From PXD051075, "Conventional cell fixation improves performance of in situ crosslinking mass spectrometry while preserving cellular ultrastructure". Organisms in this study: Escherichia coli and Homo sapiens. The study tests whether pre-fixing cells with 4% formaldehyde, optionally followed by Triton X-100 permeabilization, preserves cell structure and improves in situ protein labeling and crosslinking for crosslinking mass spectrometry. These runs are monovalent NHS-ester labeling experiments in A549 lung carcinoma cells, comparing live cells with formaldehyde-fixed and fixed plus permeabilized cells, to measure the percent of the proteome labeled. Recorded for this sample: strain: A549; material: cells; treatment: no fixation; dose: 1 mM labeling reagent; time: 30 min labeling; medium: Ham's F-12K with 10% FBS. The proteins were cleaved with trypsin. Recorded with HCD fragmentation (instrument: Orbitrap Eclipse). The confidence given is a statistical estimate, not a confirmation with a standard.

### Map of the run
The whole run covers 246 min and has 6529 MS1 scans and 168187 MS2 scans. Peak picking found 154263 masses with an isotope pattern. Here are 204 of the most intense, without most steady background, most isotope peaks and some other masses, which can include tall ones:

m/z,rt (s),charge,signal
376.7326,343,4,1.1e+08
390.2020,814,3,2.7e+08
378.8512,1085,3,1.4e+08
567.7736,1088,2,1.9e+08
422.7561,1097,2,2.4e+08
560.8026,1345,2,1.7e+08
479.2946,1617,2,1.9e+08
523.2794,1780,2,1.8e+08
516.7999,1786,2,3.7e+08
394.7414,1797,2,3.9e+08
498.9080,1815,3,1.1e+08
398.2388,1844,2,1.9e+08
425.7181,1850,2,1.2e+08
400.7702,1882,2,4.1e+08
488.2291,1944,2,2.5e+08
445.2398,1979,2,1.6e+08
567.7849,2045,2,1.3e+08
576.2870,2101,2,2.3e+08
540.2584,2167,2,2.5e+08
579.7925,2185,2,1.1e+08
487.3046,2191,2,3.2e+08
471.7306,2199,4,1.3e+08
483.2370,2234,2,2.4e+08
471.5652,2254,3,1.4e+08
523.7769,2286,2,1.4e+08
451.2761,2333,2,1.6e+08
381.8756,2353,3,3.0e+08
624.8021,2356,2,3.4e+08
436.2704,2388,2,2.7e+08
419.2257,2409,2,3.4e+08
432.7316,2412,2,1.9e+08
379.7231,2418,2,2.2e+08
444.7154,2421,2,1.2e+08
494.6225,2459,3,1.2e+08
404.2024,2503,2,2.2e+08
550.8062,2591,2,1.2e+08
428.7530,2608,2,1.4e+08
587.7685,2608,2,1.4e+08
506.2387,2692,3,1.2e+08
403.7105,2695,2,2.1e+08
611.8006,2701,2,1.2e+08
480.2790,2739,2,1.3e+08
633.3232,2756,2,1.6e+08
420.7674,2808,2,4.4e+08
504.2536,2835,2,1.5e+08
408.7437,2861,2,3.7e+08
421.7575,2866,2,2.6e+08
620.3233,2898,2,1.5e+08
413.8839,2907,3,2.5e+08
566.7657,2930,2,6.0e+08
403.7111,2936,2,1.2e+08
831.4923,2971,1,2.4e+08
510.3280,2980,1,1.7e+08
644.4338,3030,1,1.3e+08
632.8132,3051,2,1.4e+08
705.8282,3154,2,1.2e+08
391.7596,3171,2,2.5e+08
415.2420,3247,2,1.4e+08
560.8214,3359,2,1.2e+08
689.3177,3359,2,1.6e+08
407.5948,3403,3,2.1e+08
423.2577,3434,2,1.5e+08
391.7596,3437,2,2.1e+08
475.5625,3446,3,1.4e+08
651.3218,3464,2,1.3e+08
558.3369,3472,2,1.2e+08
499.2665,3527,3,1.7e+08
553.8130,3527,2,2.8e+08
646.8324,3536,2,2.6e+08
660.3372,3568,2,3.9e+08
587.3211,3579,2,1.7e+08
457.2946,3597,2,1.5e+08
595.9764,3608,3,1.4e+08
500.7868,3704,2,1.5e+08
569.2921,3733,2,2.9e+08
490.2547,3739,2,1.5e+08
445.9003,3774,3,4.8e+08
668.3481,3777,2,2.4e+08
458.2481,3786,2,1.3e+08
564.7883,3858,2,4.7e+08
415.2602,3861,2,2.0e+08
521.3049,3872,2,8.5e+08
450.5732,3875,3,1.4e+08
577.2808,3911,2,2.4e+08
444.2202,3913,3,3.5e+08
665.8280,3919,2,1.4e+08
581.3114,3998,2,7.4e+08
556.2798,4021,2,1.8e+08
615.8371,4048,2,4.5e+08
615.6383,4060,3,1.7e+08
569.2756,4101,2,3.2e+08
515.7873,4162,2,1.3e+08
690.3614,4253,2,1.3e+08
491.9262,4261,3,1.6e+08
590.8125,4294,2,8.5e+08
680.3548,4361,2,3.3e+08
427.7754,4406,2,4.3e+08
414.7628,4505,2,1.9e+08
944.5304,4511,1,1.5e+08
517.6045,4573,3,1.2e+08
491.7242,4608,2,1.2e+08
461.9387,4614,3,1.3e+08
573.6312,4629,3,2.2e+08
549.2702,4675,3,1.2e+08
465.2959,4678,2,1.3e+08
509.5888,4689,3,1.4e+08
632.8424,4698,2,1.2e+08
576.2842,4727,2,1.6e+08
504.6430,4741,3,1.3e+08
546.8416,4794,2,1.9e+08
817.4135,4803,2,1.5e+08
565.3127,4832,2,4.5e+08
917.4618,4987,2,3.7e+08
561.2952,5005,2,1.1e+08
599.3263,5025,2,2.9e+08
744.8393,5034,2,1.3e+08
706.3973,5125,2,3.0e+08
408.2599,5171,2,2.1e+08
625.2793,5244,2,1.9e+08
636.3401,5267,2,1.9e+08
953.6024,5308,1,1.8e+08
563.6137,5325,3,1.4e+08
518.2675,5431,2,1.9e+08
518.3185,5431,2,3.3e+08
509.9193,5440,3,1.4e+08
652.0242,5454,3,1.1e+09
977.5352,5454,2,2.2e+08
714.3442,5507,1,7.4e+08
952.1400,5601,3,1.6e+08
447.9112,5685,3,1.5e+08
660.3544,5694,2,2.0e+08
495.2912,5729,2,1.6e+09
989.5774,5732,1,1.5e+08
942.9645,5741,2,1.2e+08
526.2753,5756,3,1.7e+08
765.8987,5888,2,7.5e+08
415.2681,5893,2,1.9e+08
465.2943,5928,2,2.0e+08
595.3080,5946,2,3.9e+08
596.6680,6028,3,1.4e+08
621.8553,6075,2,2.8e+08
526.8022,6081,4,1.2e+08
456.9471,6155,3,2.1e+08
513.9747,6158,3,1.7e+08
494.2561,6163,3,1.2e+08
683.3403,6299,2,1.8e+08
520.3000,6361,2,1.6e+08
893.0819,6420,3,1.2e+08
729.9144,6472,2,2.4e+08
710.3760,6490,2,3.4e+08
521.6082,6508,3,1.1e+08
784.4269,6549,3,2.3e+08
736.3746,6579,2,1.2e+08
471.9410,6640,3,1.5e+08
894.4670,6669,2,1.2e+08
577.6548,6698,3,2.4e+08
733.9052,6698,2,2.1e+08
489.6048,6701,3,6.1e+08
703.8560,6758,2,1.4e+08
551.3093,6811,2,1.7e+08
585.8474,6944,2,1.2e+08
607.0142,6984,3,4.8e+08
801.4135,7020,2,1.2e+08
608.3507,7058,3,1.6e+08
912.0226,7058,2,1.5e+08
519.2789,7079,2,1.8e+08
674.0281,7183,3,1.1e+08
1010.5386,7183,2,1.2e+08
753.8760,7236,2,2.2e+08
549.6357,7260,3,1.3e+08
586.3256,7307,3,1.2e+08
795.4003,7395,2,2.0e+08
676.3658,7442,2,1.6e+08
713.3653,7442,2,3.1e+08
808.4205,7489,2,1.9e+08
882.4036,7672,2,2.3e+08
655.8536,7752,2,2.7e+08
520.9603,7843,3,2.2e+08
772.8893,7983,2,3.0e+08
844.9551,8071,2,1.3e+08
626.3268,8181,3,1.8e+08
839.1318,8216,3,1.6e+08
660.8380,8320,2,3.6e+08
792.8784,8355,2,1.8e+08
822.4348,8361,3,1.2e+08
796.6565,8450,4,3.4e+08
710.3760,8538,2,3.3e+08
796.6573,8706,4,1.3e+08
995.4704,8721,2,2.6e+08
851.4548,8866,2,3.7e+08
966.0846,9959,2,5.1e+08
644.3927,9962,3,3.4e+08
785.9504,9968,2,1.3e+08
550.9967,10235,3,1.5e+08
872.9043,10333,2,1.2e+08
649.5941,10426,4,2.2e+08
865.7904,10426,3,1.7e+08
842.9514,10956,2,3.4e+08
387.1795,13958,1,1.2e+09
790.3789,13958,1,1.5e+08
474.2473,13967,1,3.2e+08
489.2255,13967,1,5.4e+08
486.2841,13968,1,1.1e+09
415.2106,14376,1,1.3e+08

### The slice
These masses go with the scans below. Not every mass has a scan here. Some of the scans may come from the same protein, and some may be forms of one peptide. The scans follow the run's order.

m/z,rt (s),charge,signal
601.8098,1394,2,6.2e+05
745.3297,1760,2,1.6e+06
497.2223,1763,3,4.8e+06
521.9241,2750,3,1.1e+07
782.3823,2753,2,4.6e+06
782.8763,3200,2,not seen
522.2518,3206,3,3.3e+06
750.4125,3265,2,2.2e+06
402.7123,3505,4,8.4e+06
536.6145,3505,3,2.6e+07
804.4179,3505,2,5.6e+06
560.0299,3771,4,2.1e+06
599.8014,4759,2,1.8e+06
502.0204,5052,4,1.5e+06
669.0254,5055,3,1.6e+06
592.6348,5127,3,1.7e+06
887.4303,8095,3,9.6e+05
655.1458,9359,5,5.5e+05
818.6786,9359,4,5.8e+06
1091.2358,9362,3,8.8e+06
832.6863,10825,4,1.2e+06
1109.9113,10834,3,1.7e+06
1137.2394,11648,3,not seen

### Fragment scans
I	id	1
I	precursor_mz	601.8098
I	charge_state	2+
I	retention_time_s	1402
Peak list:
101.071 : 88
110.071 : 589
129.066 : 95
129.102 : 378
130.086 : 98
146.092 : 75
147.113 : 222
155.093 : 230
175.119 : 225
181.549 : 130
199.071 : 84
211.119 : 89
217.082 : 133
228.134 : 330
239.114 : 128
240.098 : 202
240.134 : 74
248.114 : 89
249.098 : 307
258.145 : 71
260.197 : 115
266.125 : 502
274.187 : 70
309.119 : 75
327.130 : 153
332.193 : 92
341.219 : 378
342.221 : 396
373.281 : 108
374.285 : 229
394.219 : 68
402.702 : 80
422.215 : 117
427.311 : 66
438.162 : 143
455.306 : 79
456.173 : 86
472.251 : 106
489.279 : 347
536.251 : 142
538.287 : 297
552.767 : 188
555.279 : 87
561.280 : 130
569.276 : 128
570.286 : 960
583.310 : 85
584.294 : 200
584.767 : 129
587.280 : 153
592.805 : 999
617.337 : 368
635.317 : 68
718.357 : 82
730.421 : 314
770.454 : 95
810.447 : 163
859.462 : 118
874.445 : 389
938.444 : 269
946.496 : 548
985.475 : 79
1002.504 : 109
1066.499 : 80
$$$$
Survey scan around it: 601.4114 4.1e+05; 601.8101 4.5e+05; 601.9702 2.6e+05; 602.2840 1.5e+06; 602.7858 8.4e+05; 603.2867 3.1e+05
Fragment ions: 175.119 y1; 274.187 y2; 489.279 y4; 617.337 y5; 730.421 y6; 859.462 y7; 946.496 y8; 472.251 y4-NH3; 239.114 b2-H2O; 240.098 b2-NH3; 327.130 b3-NH3; 456.173 b4-NH3; 101.071 a1; 592.805 p-H2O^2
Match: QQSELQSQVR
Estimated confidence: 99%
Next best: n/a

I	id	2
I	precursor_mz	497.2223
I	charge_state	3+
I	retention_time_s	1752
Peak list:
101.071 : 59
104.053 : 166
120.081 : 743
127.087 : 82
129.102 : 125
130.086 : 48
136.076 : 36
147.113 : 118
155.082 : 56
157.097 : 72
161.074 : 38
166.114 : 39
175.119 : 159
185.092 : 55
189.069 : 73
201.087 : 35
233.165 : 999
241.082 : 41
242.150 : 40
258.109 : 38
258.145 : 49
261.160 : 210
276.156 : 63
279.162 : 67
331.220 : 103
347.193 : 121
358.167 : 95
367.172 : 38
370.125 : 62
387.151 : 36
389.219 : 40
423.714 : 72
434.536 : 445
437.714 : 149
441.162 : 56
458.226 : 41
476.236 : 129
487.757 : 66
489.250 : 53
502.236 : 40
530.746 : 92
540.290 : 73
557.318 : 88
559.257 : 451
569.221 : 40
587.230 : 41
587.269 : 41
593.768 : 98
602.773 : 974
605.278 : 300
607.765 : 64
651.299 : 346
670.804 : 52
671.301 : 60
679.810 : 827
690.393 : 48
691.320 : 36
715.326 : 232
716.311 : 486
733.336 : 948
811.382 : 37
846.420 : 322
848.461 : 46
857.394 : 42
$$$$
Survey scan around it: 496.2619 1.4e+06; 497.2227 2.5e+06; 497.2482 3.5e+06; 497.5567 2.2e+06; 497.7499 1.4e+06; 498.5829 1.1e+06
Fragment ions: 175.119 y1; 331.220 y2; 166.114 y2^2; 557.318 y4; 279.162 y4^2; 437.714 y7^2; 502.236 y8^2; 530.746 y9^2; 559.257 y10^2; 602.773 y11^2; 651.299 y12^2; 434.536 y12^3; 679.810 y13^2; 189.069 b2; 540.290 y4-NH3; 857.394 y7-NH3; 593.768 y11-H2O^2; 670.804 y13-H2O^2; 671.301 y13-NH3^2; 161.074 a2; 104.053 imm(M)
Match: MGPSGGEGMEPERR
Estimated confidence: 99%
Next best: n/a
Probable second peptide in the scan: FLQEEAEK (2+, m/z 497.25): 147.113 y1; 261.160 b2; 276.156 y2; 347.193 y3; 389.219 b3; 476.236 y4; 605.278 y5; 733.336 y6; 846.420 y7

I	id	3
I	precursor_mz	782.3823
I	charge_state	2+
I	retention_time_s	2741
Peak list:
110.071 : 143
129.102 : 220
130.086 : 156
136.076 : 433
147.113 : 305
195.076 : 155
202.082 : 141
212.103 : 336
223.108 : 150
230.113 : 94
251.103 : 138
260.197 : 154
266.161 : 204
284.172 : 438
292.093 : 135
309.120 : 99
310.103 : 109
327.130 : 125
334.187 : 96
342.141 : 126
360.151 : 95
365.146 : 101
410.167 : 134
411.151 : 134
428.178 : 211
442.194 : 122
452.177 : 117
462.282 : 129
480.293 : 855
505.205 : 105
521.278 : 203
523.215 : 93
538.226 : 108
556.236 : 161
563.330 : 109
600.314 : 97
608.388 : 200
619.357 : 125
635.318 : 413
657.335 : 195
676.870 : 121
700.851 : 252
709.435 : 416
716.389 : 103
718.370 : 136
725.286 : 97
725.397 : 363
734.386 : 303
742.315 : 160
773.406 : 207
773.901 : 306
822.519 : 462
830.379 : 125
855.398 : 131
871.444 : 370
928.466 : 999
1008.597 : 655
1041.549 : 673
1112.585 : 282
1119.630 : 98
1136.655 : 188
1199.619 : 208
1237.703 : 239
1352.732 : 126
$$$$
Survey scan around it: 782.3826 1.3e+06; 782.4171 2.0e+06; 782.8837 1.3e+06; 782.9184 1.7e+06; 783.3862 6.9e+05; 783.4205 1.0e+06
Fragment ions: 147.113 y1; 260.197 y2; 521.278 y4; 635.318 y5; 734.386 y6; 871.444 y7; 928.466 y8; 1041.549 y9; 1112.585 y10; 1199.619 y11; 600.314 y11^2; 657.335 y12^2; 700.851 y13^2; 251.103 b2; 365.146 b3; 452.177 b4; 523.215 b5; 830.379 b8; 129.102 y1-H2O; 130.086 y1-NH3; 505.205 b5-H2O; 223.108 a2; 202.082 SN internal; 360.151 SNSA internal; 110.071 imm(H); 136.076 imm(Y)
Match: YSNSALGHVNC[Carbamidomethyl]TIK
Estimated confidence: 99%
Next best: n/a
Probable second peptide in the scan: NPDTQWITKPVHK (2+, m/z 782.42): 212.103 b2; 284.172 y2; 327.130 b3; 428.178 b4; 480.293 y4; 556.236 b5; 608.388 y5; 709.435 y6; 742.315 b6; 822.519 y7; 855.398 b7; 1008.597 y8; 1136.655 y9; 1237.703 y10; 1352.732 y11

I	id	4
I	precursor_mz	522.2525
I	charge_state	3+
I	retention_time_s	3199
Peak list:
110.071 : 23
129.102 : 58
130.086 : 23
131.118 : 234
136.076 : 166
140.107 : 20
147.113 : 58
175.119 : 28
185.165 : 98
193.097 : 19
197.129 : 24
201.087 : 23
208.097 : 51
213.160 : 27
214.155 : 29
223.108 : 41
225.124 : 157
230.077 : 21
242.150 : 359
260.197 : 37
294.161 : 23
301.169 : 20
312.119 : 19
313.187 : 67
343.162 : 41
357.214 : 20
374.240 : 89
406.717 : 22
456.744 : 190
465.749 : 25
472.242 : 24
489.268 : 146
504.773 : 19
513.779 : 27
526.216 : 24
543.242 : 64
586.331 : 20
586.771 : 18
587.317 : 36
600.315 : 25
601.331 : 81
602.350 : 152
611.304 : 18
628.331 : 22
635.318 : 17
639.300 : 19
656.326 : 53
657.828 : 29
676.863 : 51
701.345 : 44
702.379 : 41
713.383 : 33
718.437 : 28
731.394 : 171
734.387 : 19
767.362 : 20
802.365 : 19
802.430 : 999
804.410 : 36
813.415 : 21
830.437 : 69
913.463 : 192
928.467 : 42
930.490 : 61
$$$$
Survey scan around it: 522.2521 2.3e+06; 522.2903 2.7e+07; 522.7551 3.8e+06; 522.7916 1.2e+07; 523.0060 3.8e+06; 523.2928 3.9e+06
Against scan 3, the neutral mass is about 0.99 Da heavier. Recurring here: that scan's y1, y2, y5, y6, y8 and y11^2. Moved by the same mass, divided by the ion's charge: scan 3's y12^2 to 657.828, y13^2 to 701.345.
Fragment ions: 147.113 y1; 260.197 y2; 635.318 y5; 734.387 y6; 928.467 y8; 600.315 y11^2; 657.828 y12^2; 701.345 y13^2; 129.102 y1-H2O; 130.086 y1-NH3; 223.108 a2; 110.071 imm(H); 136.076 imm(Y)
Match: YSN[Deamidated]SALGHVNC[Carbamidomethyl]TIK
Estimated confidence: 90%
Next best: n/a

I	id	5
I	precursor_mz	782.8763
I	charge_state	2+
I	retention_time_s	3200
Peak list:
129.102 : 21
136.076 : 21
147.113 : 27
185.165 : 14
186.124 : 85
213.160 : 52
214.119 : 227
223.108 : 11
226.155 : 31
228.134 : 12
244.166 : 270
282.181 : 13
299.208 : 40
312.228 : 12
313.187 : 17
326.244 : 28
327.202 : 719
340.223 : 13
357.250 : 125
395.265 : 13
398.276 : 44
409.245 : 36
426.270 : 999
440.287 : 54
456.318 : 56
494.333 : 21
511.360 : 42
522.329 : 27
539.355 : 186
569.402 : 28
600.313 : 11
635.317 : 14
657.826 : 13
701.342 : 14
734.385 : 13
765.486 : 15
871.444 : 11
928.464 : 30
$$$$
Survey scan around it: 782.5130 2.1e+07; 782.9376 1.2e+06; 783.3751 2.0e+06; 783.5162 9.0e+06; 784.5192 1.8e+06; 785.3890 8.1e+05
The same neutral mass as scan 4, in a different charge state and at about the same time. The peaks in common include that scan's y1, y5, y6, y8, y11^2, y12^2 and y13^2.
Fragment ions: 147.113 y1; 635.317 y5; 734.385 y6; 871.444 y7; 928.464 y8; 600.313 y11^2; 657.826 y12^2; 701.342 y13^2; 129.102 y1-H2O; 223.108 a2; 136.076 imm(Y)
Match: YSN[Deamidated]SALGHVNC[Carbamidomethyl]TIK
Estimated confidence: 90%
Next best: n/a

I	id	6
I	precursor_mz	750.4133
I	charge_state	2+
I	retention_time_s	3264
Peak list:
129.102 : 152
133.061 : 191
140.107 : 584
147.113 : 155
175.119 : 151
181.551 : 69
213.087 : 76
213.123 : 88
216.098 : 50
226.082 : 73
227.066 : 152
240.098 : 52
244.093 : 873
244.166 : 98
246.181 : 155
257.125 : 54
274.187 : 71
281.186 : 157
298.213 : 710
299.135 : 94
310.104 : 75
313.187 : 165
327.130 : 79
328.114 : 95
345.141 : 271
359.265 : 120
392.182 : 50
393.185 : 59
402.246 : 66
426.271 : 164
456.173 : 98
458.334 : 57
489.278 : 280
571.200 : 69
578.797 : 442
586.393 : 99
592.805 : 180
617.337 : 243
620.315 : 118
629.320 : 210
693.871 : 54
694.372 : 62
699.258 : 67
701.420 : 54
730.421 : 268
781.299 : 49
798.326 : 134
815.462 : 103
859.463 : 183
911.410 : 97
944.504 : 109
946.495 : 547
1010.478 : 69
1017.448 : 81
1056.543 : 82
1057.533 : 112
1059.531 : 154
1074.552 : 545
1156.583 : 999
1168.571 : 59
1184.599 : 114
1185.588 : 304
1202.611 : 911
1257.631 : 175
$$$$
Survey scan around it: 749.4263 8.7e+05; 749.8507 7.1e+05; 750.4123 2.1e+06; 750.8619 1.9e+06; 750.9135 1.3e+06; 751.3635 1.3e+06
Against scan 1, this peptide measures about 297.21 Da heavier. Shared peaks include scan 1's y1, y2, y4, y5, y6, y7 and y8.
Fragment ions: 175.119 y1; 274.187 y2; 402.246 y3; 489.278 y4; 617.337 y5; 730.421 y6; 859.463 y7; 946.495 y8; 1074.552 y9; 1202.611 y10; 693.871 y11^2; 298.213 b2; 426.271 b3; 1056.543 y9-H2O; 1057.533 y9-NH3; 1184.599 y10-H2O; 1185.588 y10-NH3; 592.805 y10-H2O^2; 281.186 b2-NH3; 216.098 QS internal; 257.125 QQ internal; 313.187 K[Propionyl]Q internal; 327.130 QSE-H2O internal; 345.141 QSE internal; 694.372 y11^2 iso1
Match: LK[Propionyl]QQSELQSQVR
Estimated confidence: 90%
Next best: n/a

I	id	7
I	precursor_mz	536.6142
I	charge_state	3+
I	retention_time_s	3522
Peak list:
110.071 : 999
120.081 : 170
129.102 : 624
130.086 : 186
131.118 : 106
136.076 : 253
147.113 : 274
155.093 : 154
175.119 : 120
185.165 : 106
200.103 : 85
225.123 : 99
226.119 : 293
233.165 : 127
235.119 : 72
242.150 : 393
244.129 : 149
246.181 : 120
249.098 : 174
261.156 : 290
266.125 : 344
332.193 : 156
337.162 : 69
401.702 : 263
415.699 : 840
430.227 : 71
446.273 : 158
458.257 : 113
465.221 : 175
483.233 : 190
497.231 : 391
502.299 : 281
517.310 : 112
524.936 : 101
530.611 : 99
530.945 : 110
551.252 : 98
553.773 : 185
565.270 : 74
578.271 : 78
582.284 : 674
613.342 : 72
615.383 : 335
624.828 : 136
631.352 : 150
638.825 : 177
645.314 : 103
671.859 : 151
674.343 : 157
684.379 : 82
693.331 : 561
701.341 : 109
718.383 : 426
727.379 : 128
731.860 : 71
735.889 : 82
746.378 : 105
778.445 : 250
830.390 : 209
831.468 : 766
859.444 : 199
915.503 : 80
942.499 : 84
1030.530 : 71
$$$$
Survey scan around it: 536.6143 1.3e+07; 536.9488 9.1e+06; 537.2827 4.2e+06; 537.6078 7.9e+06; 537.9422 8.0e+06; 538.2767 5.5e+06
Fragment ions: 147.113 y1; 261.156 y2; 332.193 y3; 502.299 y5; 615.383 y6; 778.445 y7; 915.503 y8; 458.257 y8^2; 1030.530 y9; 671.859 y12^2; 735.889 y13^2; 266.125 b2; 337.162 b3; 465.221 b4; 693.331 b6; 830.390 b7; 415.699 b7^2; 497.231 b8^2; 553.773 b9^2; 582.284 b10^2; 638.825 b11^2; 674.343 b12^2; 129.102 y1-H2O; 130.086 y1-NH3; 244.129 y2-NH3; 727.379 y13-NH3^2; 249.098 b2-NH3; 530.611 p-H2O^3; 530.945 p-NH3^3; 200.103 QA internal; 242.150 QI internal; 110.071 imm(H); 136.076 imm(Y)
Match: HQAQIDHYLGLANK
Estimated confidence: 99%
Next best: n/a

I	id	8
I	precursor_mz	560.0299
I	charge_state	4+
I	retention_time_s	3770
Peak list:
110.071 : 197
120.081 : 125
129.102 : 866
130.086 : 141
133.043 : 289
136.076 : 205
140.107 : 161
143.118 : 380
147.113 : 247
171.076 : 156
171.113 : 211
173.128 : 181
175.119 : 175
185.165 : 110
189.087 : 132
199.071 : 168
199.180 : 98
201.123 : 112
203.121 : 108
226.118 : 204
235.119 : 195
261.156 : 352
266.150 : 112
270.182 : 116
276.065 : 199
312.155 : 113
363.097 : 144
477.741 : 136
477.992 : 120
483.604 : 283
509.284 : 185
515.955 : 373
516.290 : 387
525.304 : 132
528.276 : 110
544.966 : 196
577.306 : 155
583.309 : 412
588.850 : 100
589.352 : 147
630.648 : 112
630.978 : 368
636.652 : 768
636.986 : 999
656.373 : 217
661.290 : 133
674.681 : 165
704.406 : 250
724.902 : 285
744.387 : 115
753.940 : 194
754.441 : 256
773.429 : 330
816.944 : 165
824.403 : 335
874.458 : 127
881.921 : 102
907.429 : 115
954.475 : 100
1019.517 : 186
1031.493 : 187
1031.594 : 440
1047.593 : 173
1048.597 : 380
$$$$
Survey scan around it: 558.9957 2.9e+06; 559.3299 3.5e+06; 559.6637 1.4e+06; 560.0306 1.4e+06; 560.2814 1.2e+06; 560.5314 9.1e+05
Fragment ions: 147.113 y1; 261.156 y2; 656.373 y11^2; 724.902 y12^2; 483.604 y12^3; 773.429 y13^2; 515.955 y13^3; 816.944 y14^2; 544.966 y14^3; 874.458 y15^2; 583.309 y15^3; 954.475 y16^2; 636.652 y16^3; 477.741 y16^4; 129.102 y1-H2O; 130.086 y1-NH3; 199.071 b2-H2O; 312.155 b3-H2O; 189.087 a2; 363.097 C[Carbamidomethyl]DS internal; 110.071 imm(H); 133.043 imm(C(cam)); 477.992 y16^4 iso1; 516.290 y13^3 iso1; 636.986 y16^3 iso1
Match: ESLC[Carbamidomethyl]DSPHQNLSRPLLENK
Estimated confidence: 90%
Next best: n/a

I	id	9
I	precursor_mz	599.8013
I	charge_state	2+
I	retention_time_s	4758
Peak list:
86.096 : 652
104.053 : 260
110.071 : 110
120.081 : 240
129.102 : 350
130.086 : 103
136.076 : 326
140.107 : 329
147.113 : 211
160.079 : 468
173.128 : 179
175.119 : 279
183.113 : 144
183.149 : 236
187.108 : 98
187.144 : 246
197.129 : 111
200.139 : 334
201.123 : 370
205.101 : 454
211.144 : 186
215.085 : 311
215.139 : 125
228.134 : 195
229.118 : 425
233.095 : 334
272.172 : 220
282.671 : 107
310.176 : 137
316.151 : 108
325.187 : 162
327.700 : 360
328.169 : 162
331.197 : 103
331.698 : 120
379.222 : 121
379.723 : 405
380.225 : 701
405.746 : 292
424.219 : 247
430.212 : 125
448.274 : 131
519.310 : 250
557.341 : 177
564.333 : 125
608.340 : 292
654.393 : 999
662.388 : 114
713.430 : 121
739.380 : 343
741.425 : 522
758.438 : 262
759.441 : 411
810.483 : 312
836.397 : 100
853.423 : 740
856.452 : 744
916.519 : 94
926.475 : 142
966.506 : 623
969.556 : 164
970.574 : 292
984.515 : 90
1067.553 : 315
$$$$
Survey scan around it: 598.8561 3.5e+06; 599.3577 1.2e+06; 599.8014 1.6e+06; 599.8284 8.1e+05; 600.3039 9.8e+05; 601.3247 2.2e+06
Fragment ions: 147.113 y1; 310.176 y2; 424.219 y3; 608.340 y4; 739.380 y5; 853.423 y6; 966.506 y7; 1067.553 y8; 233.095 b2; 129.102 y1-H2O; 130.086 y1-NH3; 836.397 y6-NH3; 215.085 b2-H2O; 328.169 b3-H2O; 205.101 a2; 430.212 NMK[Propionyl] internal; 86.096 imm(L/I); 104.053 imm(M); 136.076 imm(Y)
Match: MTLNMK[Propionyl]NYK
Estimated confidence: 90%
Next best: n/a

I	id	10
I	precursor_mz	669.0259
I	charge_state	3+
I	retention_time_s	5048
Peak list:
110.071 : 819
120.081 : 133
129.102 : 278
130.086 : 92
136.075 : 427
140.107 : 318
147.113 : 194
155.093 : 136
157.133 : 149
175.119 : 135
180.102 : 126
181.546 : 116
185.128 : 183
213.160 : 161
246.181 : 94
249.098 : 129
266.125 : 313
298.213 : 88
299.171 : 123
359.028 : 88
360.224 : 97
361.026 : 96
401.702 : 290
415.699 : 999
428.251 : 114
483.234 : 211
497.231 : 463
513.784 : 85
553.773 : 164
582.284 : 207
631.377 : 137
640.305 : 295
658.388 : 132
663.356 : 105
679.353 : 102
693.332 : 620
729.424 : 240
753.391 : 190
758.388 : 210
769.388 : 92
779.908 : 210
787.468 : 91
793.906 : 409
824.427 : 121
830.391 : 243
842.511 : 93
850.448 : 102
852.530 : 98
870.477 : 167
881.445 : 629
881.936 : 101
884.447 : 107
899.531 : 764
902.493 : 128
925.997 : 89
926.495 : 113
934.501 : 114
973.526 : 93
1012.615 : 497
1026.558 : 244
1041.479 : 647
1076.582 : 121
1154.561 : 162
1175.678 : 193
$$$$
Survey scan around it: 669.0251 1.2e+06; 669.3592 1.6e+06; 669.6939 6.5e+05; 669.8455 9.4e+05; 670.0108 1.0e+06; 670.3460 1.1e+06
Relative to scan 7, this peptide measures about 397.24 Da heavier. Recurring here: scan 7's b2, b6, b7, b7^2, b8^2, b9^2, b10^2 and y1. Shifted by that mass: scan 7's y2 to 658.388 (y5 here), y3 to 729.424 (y6 here), y5 to 899.531 (y8 here), y6 to 1012.615 (y9 here), y7 to 1175.678 (y10 here).
Fragment ions: 147.113 y1; 246.181 y2; 360.224 y3; 658.388 y5; 729.424 y6; 842.511 y7; 899.531 y8; 1012.615 y9; 1175.678 y10; 870.477 y15^2; 934.501 y16^2; 266.125 b2; 693.332 b6; 830.391 b7; 415.699 b7^2; 497.231 b8^2; 553.773 b9^2; 582.284 b10^2; 129.102 y1-H2O; 130.086 y1-NH3; 925.997 y16-NH3^2; 249.098 b2-NH3; 663.356 p-NH3^3; 157.133 LA-CO internal; 185.128 LA internal; 299.171 NK[Propionyl] internal; 110.071 imm(H); 136.075 imm(Y); 926.495 y16-NH3^2 iso1
Match: HQAQIDHYLGLANK[Propionyl]NVK
Estimated confidence: 85%
Next best: anything else [15%]

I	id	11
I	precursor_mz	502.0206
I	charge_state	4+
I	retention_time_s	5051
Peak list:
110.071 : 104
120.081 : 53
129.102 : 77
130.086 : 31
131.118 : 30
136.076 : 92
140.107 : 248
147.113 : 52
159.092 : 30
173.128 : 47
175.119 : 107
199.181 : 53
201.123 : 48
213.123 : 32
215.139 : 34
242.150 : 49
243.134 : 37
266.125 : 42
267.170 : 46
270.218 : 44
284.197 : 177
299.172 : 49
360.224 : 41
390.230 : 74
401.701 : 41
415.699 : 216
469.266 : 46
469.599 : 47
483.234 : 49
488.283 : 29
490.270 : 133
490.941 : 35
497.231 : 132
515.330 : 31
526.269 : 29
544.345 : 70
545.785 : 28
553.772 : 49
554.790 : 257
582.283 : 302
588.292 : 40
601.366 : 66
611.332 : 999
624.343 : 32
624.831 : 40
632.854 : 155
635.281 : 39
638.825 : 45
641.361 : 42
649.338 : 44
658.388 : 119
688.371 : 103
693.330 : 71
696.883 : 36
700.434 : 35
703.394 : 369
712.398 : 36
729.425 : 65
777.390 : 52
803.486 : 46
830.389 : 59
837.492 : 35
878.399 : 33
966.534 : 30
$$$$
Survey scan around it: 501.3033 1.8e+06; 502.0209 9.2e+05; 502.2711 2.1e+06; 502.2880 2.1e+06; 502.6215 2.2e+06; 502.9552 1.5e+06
The same neutral mass as scan 10, at another charge and at about the same time. Shared peaks include scan 10's b7^2, b8^2, b9^2, b10^2, y1, y3, y5 and y6.
Fragment ions: 147.113 y1; 360.224 y3; 544.345 y4; 658.388 y5; 729.425 y6; 266.125 b2; 693.330 b6; 830.389 b7; 415.699 b7^2; 497.231 b8^2; 553.772 b9^2; 582.283 b10^2; 638.825 b11^2; 129.102 y1-H2O; 130.086 y1-NH3; 641.361 y5-NH3; 712.398 y6-NH3; 242.150 GLA internal; 284.197 LGL internal; 299.172 LAN internal; 110.071 imm(H); 136.076 imm(Y)
Match: HQAQIDHYLGLANK[Propionyl]NVK
Estimated confidence: 90%
Next best: n/a

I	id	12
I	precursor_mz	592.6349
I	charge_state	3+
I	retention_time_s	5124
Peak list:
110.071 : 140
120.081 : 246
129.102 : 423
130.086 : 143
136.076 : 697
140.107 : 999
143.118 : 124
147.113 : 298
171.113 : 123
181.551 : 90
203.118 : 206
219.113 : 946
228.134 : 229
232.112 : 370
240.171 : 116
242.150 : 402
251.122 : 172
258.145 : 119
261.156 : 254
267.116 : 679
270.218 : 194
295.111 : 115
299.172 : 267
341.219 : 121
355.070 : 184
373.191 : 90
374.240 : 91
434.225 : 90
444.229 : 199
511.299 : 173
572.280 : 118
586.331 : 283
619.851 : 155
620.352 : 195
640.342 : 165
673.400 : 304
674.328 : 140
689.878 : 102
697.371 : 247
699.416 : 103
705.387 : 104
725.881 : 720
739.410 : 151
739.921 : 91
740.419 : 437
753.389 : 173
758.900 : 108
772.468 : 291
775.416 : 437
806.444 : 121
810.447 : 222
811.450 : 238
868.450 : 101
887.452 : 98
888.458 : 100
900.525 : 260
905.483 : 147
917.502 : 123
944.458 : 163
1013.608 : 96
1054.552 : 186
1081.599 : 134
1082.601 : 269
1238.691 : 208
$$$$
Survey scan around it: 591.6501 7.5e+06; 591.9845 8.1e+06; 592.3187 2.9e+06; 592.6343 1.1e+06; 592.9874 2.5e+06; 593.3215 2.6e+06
Fragment ions: 147.113 y1; 674.328 y5; 944.458 y8; 758.900 y12^2; 444.229 b3; 129.102 y1-H2O; 130.086 y1-NH3; 258.145 y2-H2O; 232.112 a2; 110.071 imm(H); 120.081 imm(F)
Match: C[Carbamidomethyl]VK[Propionyl]IFQGNVHNFEK
Estimated confidence: 40%
Next best: anything else [60%]

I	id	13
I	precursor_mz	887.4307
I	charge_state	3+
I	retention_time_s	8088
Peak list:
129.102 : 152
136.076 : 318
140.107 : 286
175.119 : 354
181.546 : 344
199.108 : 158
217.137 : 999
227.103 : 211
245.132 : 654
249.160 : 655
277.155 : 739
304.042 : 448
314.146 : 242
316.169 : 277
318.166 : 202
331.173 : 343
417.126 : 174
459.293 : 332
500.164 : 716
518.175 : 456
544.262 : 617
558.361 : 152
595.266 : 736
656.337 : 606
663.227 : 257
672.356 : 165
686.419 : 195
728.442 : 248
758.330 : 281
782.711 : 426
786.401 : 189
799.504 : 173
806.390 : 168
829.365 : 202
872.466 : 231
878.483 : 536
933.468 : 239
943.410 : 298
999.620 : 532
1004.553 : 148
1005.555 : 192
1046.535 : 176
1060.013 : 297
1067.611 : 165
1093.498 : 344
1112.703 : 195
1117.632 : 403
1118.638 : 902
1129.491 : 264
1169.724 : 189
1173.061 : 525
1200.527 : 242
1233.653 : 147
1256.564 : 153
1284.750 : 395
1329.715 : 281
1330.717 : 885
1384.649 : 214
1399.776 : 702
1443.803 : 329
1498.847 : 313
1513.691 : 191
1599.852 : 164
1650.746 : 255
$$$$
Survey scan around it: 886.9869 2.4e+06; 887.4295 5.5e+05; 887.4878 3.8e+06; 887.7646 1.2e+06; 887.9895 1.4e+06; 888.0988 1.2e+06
Fragment ions: 175.119 y1; 595.266 y4; 758.330 y5; 829.365 y6; 943.410 y7; 1129.491 y8; 1200.527 y9; 1384.649 y10; 1513.691 y11; 1650.746 y12; 1060.013 y17^2; 1173.061 y19^2; 245.132 b2; 316.169 b3; 217.137 a2; 136.076 imm(Y)
Match: MLAPEGALNIHEK[Propionyl]AWNAYPYC[Carbamidomethyl]R
Estimated confidence: 90%
Next best: n/a

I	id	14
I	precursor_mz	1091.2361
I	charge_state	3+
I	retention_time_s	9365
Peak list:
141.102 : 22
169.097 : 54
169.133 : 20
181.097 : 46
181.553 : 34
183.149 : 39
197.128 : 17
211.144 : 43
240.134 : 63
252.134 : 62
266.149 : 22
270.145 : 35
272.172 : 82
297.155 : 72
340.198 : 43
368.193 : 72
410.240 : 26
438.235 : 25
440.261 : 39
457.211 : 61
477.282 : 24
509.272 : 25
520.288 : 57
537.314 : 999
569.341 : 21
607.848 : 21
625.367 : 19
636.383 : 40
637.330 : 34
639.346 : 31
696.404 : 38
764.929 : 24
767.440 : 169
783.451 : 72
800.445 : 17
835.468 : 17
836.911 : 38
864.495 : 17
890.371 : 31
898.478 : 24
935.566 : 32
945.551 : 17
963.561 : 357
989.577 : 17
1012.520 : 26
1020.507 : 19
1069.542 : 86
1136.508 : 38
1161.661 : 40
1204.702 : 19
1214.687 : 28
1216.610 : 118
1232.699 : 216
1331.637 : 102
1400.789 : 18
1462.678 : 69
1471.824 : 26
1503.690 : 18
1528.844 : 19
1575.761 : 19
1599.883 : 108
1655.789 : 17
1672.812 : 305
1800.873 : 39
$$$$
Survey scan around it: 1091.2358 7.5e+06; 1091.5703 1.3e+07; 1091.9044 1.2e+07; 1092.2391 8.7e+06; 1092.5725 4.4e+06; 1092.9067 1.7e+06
Fragment ions: 272.172 y2; 440.261 y4; 537.314 y5; 636.383 y6; 783.451 y7; 898.478 y8; 1012.520 y9; 1069.542 y10; 1216.610 y11; 1331.637 y12; 1462.678 y13; 1575.761 y14; 1672.812 y15; 836.911 y15^2; 1800.873 y17; 1020.507 y20^2; 625.367 b7; 696.404 b8; 767.440 b9; 864.495 b10; 963.561 b11; 1161.661 b13; 1232.699 b14; 1400.789 b16; 1471.824 b17; 1528.844 b18; 764.929 b18^2; 1599.883 b19; 800.445 b19^2; 520.288 y5-NH3; 1655.789 y15-NH3; 945.551 b11-H2O; 1214.687 b14-H2O; 607.848 b14-H2O^2; 935.566 a11; 1204.702 a14; 141.102 PA-CO internal; 169.097 PA internal; 169.133 PV-CO internal; 183.149 PL-CO internal; 197.128 PV internal; 211.144 PL internal; 240.134 PAA internal; 252.134 PTA-H2O internal; 266.149 PPA internal; 270.145 PTA internal; 297.155 PAAG internal; 368.193 PAAGA internal; 410.240 PAAGL internal; 438.235 PTAPA internal; 457.211 PLMD internal; 509.272 PTAPAA internal
Match: KPAAGLSAAPVPTAPAAGAPLMDFGNDFVPPAPR
Estimated confidence: 99%
Next best: n/a

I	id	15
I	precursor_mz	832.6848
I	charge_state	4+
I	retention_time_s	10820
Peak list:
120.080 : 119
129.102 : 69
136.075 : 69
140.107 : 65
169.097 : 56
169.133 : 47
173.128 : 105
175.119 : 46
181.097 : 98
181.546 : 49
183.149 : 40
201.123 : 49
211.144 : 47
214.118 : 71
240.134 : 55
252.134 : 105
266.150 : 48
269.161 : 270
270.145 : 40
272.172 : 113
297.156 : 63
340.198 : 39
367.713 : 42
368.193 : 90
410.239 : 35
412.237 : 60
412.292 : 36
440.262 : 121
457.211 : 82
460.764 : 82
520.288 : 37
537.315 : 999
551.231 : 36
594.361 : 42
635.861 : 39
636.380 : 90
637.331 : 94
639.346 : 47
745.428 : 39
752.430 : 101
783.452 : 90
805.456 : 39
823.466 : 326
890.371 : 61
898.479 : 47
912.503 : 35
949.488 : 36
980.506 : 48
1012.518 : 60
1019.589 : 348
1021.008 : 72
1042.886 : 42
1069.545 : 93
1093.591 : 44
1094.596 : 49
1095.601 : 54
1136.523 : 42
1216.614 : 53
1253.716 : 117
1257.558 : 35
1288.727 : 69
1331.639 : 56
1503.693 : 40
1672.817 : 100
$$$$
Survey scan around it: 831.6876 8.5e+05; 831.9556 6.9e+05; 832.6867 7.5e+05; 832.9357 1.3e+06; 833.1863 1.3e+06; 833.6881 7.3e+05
Fragment ions: 175.119 y1; 272.172 y2; 440.262 y4; 537.315 y5; 269.161 y5^2; 636.380 y6; 783.452 y7; 898.479 y8; 1012.518 y9; 1069.545 y10; 1216.614 y11; 1331.639 y12; 1672.817 y15; 594.361 b6; 752.430 b8; 823.466 b9; 412.237 b9^2; 460.764 b10^2; 1019.589 b11; 1288.727 b14; 520.288 y5-NH3; 367.713 b8-H2O^2; 805.456 b9-H2O; 635.861 b14-H2O^2; 169.097 PA internal; 173.128 LS-CO internal; 183.149 PL-CO internal; 201.123 LS internal; 211.144 PL internal; 240.134 PAA internal; 252.134 PTA-H2O internal; 266.150 PPA internal; 270.145 PTA internal; 297.156 PAAG internal; 368.193 PAAGA internal; 410.239 PAAGL internal; 457.211 PLMD internal; 120.080 imm(F)
Match: K[Propionyl]PAAGLSAAPVPTAPAAGAPLMDFGNDFVPPAPR
Estimated confidence: 50%
Next best: [Propionyl]-KPAAGLSAAPVPTAPAAGAPLMDFGNDFVPPAPR [20%]; anything else [30%]

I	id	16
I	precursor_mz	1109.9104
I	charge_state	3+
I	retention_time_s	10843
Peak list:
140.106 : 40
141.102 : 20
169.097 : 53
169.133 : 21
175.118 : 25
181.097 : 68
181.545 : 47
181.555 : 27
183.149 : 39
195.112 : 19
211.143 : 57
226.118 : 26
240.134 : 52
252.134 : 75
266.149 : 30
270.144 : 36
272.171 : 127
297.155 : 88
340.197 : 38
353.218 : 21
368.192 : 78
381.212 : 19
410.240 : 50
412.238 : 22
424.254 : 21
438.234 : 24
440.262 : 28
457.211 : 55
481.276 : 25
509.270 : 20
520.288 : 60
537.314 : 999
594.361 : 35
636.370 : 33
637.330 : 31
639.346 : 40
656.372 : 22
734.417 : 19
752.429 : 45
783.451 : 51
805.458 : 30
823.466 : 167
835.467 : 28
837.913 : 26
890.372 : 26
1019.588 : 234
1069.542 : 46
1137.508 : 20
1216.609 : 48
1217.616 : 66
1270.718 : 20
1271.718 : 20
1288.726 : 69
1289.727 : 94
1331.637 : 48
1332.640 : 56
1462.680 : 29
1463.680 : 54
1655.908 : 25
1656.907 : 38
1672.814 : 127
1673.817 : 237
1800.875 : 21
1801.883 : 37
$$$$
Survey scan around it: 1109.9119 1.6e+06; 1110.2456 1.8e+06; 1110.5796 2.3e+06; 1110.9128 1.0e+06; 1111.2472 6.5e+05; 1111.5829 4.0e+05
Against scan 14, the neutral mass is about 56.02 Da heavier. Recurring here: scan 14's y5, y7, y10, y11, y12, y13, y15 and y17. Moved by the same mass: scan 14's b8 to 752.429, b9 to 823.466, b11 to 1019.588, b14 to 1288.726, b19 to 1655.908.
Fragment ions: 175.118 y1; 272.171 y2; 440.262 y4; 537.314 y5; 783.451 y7; 1069.542 y10; 1216.609 y11; 1331.637 y12; 1462.680 y13; 1672.814 y15; 1800.875 y17; 353.218 b3; 424.254 b4; 481.276 b5; 594.361 b6; 752.429 b8; 823.466 b9; 412.238 b9^2; 1019.588 b11; 1288.726 b14; 1655.908 b19; 520.288 y5-NH3; 734.417 b8-H2O; 805.458 b9-H2O; 1270.718 b14-H2O; 141.102 PA-CO internal; 169.097 PA internal; 183.149 PL-CO internal; 195.112 PP internal; 211.143 PL internal; 226.118 GAP internal; 240.134 PAA internal; 252.134 PTA-H2O internal; 266.149 PPA internal; 270.144 PTA internal; 297.155 PAAG internal; 368.192 PAAGA internal; 410.240 PAAGL internal; 438.234 PTAPA internal; 457.211 PLMD internal; 509.270 PTAPAA internal; 1217.616 y11 iso1; 1271.718 b14-H2O iso1; 1289.727 b14 iso1; 1332.640 y12 iso1; 1656.907 b19 iso1; 1673.817 y15 iso1; 1801.883 y17 iso1
Match: K[Propionyl]PAAGLSAAPVPTAPAAGAPLMDFGNDFVPPAPR
Estimated confidence: 65%
Next best: [Propionyl]-KPAAGLSAAPVPTAPAAGAPLMDFGNDFVPPAPR [25%]

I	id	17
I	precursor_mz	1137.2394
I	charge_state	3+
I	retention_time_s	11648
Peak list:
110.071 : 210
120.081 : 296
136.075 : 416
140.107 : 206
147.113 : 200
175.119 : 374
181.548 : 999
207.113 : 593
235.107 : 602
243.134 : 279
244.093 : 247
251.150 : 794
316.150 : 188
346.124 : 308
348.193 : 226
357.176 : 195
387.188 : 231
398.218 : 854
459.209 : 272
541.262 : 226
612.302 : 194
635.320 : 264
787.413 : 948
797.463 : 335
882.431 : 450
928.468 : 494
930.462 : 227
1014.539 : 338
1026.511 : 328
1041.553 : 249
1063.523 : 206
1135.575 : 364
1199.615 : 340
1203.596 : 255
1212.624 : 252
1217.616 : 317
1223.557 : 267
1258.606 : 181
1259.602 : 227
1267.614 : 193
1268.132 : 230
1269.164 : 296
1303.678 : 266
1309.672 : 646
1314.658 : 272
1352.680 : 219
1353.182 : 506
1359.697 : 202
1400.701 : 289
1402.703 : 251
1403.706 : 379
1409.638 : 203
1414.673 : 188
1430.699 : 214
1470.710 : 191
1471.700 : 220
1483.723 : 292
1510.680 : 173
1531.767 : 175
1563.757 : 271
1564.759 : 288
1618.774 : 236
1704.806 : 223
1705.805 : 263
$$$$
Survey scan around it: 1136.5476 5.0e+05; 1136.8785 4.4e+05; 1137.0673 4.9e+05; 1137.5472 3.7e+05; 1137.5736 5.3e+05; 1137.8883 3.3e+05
Fragment ions: 147.113 y1; 635.320 y5; 928.468 y8; 1041.553 y9; 1199.615 y11; 1400.701 y13; 1563.757 y14; 1217.616 y21^2; 1309.672 y23^2; 1531.767 y27^2; 235.107 b2; 348.193 b3; 1063.523 b10; 930.462 y16-NH3^2; 207.113 a2; 316.150 SEV internal; 346.124 ESE internal; 387.188 SEVA internal; 459.209 LESE internal; 110.071 imm(H); 136.075 imm(Y); 1564.759 y14 iso1
Match: AYLESEVAISEELVQK[Carbamidomethyl]YSNSALGHVNC[Carbamidomethyl]TIK
Estimated confidence: 30%
Next best: anything else [70%]

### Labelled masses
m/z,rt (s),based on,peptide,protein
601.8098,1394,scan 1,QQSELQSQVR,LASP1
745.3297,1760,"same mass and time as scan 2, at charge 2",MGPSGGEGMEPERR,LASP1
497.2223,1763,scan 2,MGPSGGEGMEPERR,LASP1
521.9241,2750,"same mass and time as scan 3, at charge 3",YSNSALGHVNC[Carbamidomethyl]TIK,RTN4
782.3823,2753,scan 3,YSNSALGHVNC[Carbamidomethyl]TIK,RTN4
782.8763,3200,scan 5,YSN[Deamidated]SALGHVNC[Carbamidomethyl]TIK,RTN4
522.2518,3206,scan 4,YSN[Deamidated]SALGHVNC[Carbamidomethyl]TIK,RTN4
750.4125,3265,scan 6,LK[Propionyl]QQSELQSQVR,LASP1
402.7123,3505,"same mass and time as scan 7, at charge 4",HQAQIDHYLGLANK,RTN4
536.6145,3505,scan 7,HQAQIDHYLGLANK,RTN4
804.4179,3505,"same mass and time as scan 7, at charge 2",HQAQIDHYLGLANK,RTN4
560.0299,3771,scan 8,ESLC[Carbamidomethyl]DSPHQNLSRPLLENK,U2SURP
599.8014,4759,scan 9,MTLNMK[Propionyl]NYK,LASP1
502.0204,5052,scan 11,HQAQIDHYLGLANK[Propionyl]NVK,RTN4
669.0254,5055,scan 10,HQAQIDHYLGLANK[Propionyl]NVK,RTN4
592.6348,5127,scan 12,C[Carbamidomethyl]VK[Propionyl]IFQGNVHNFEK (only a guess),"SNRNP40, if the peptide is right"
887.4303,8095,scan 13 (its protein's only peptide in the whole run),MLAPEGALNIHEK[Propionyl]AWNAYPYC[Carbamidomethyl]R,PITPNA (rests on one peptide)
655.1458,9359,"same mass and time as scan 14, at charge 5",KPAAGLSAAPVPTAPAAGAPLMDFGNDFVPPAPR,RTN4
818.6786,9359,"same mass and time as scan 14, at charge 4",KPAAGLSAAPVPTAPAAGAPLMDFGNDFVPPAPR,RTN4
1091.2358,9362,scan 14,KPAAGLSAAPVPTAPAAGAPLMDFGNDFVPPAPR,RTN4
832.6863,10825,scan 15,K[Propionyl]PAAGLSAAPVPTAPAAGAPLMDFGNDFVPPAPR (only a guess),"RTN4, if the peptide is right"
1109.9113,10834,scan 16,K[Propionyl]PAAGLSAAPVPTAPAAGAPLMDFGNDFVPPAPR (site uncertain),RTN4
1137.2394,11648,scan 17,AYLESEVAISEELVQK[Carbamidomethyl]YSNSALGHVNC[Carbamidomethyl]TIK (only a guess),"RTN4, if the peptide is right"

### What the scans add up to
- Scans 1, 2, 6 and 9: 4 peptides of LIM and SH3 domain protein 1 (LASP1, Q14847). These scans cover residues 37-45, 74-85 and 131-144 of its 261 residues.
- Scans 3, 4, 5, 7, 10, 11, 14 and 16: 4 peptides of Reticulon-4 (RTN4, Q9NQC3). These scans cover residues 58-91, 1091-1104 and 1158-1174 of its 1192 residues. Scans 15 and 17 may belong here too.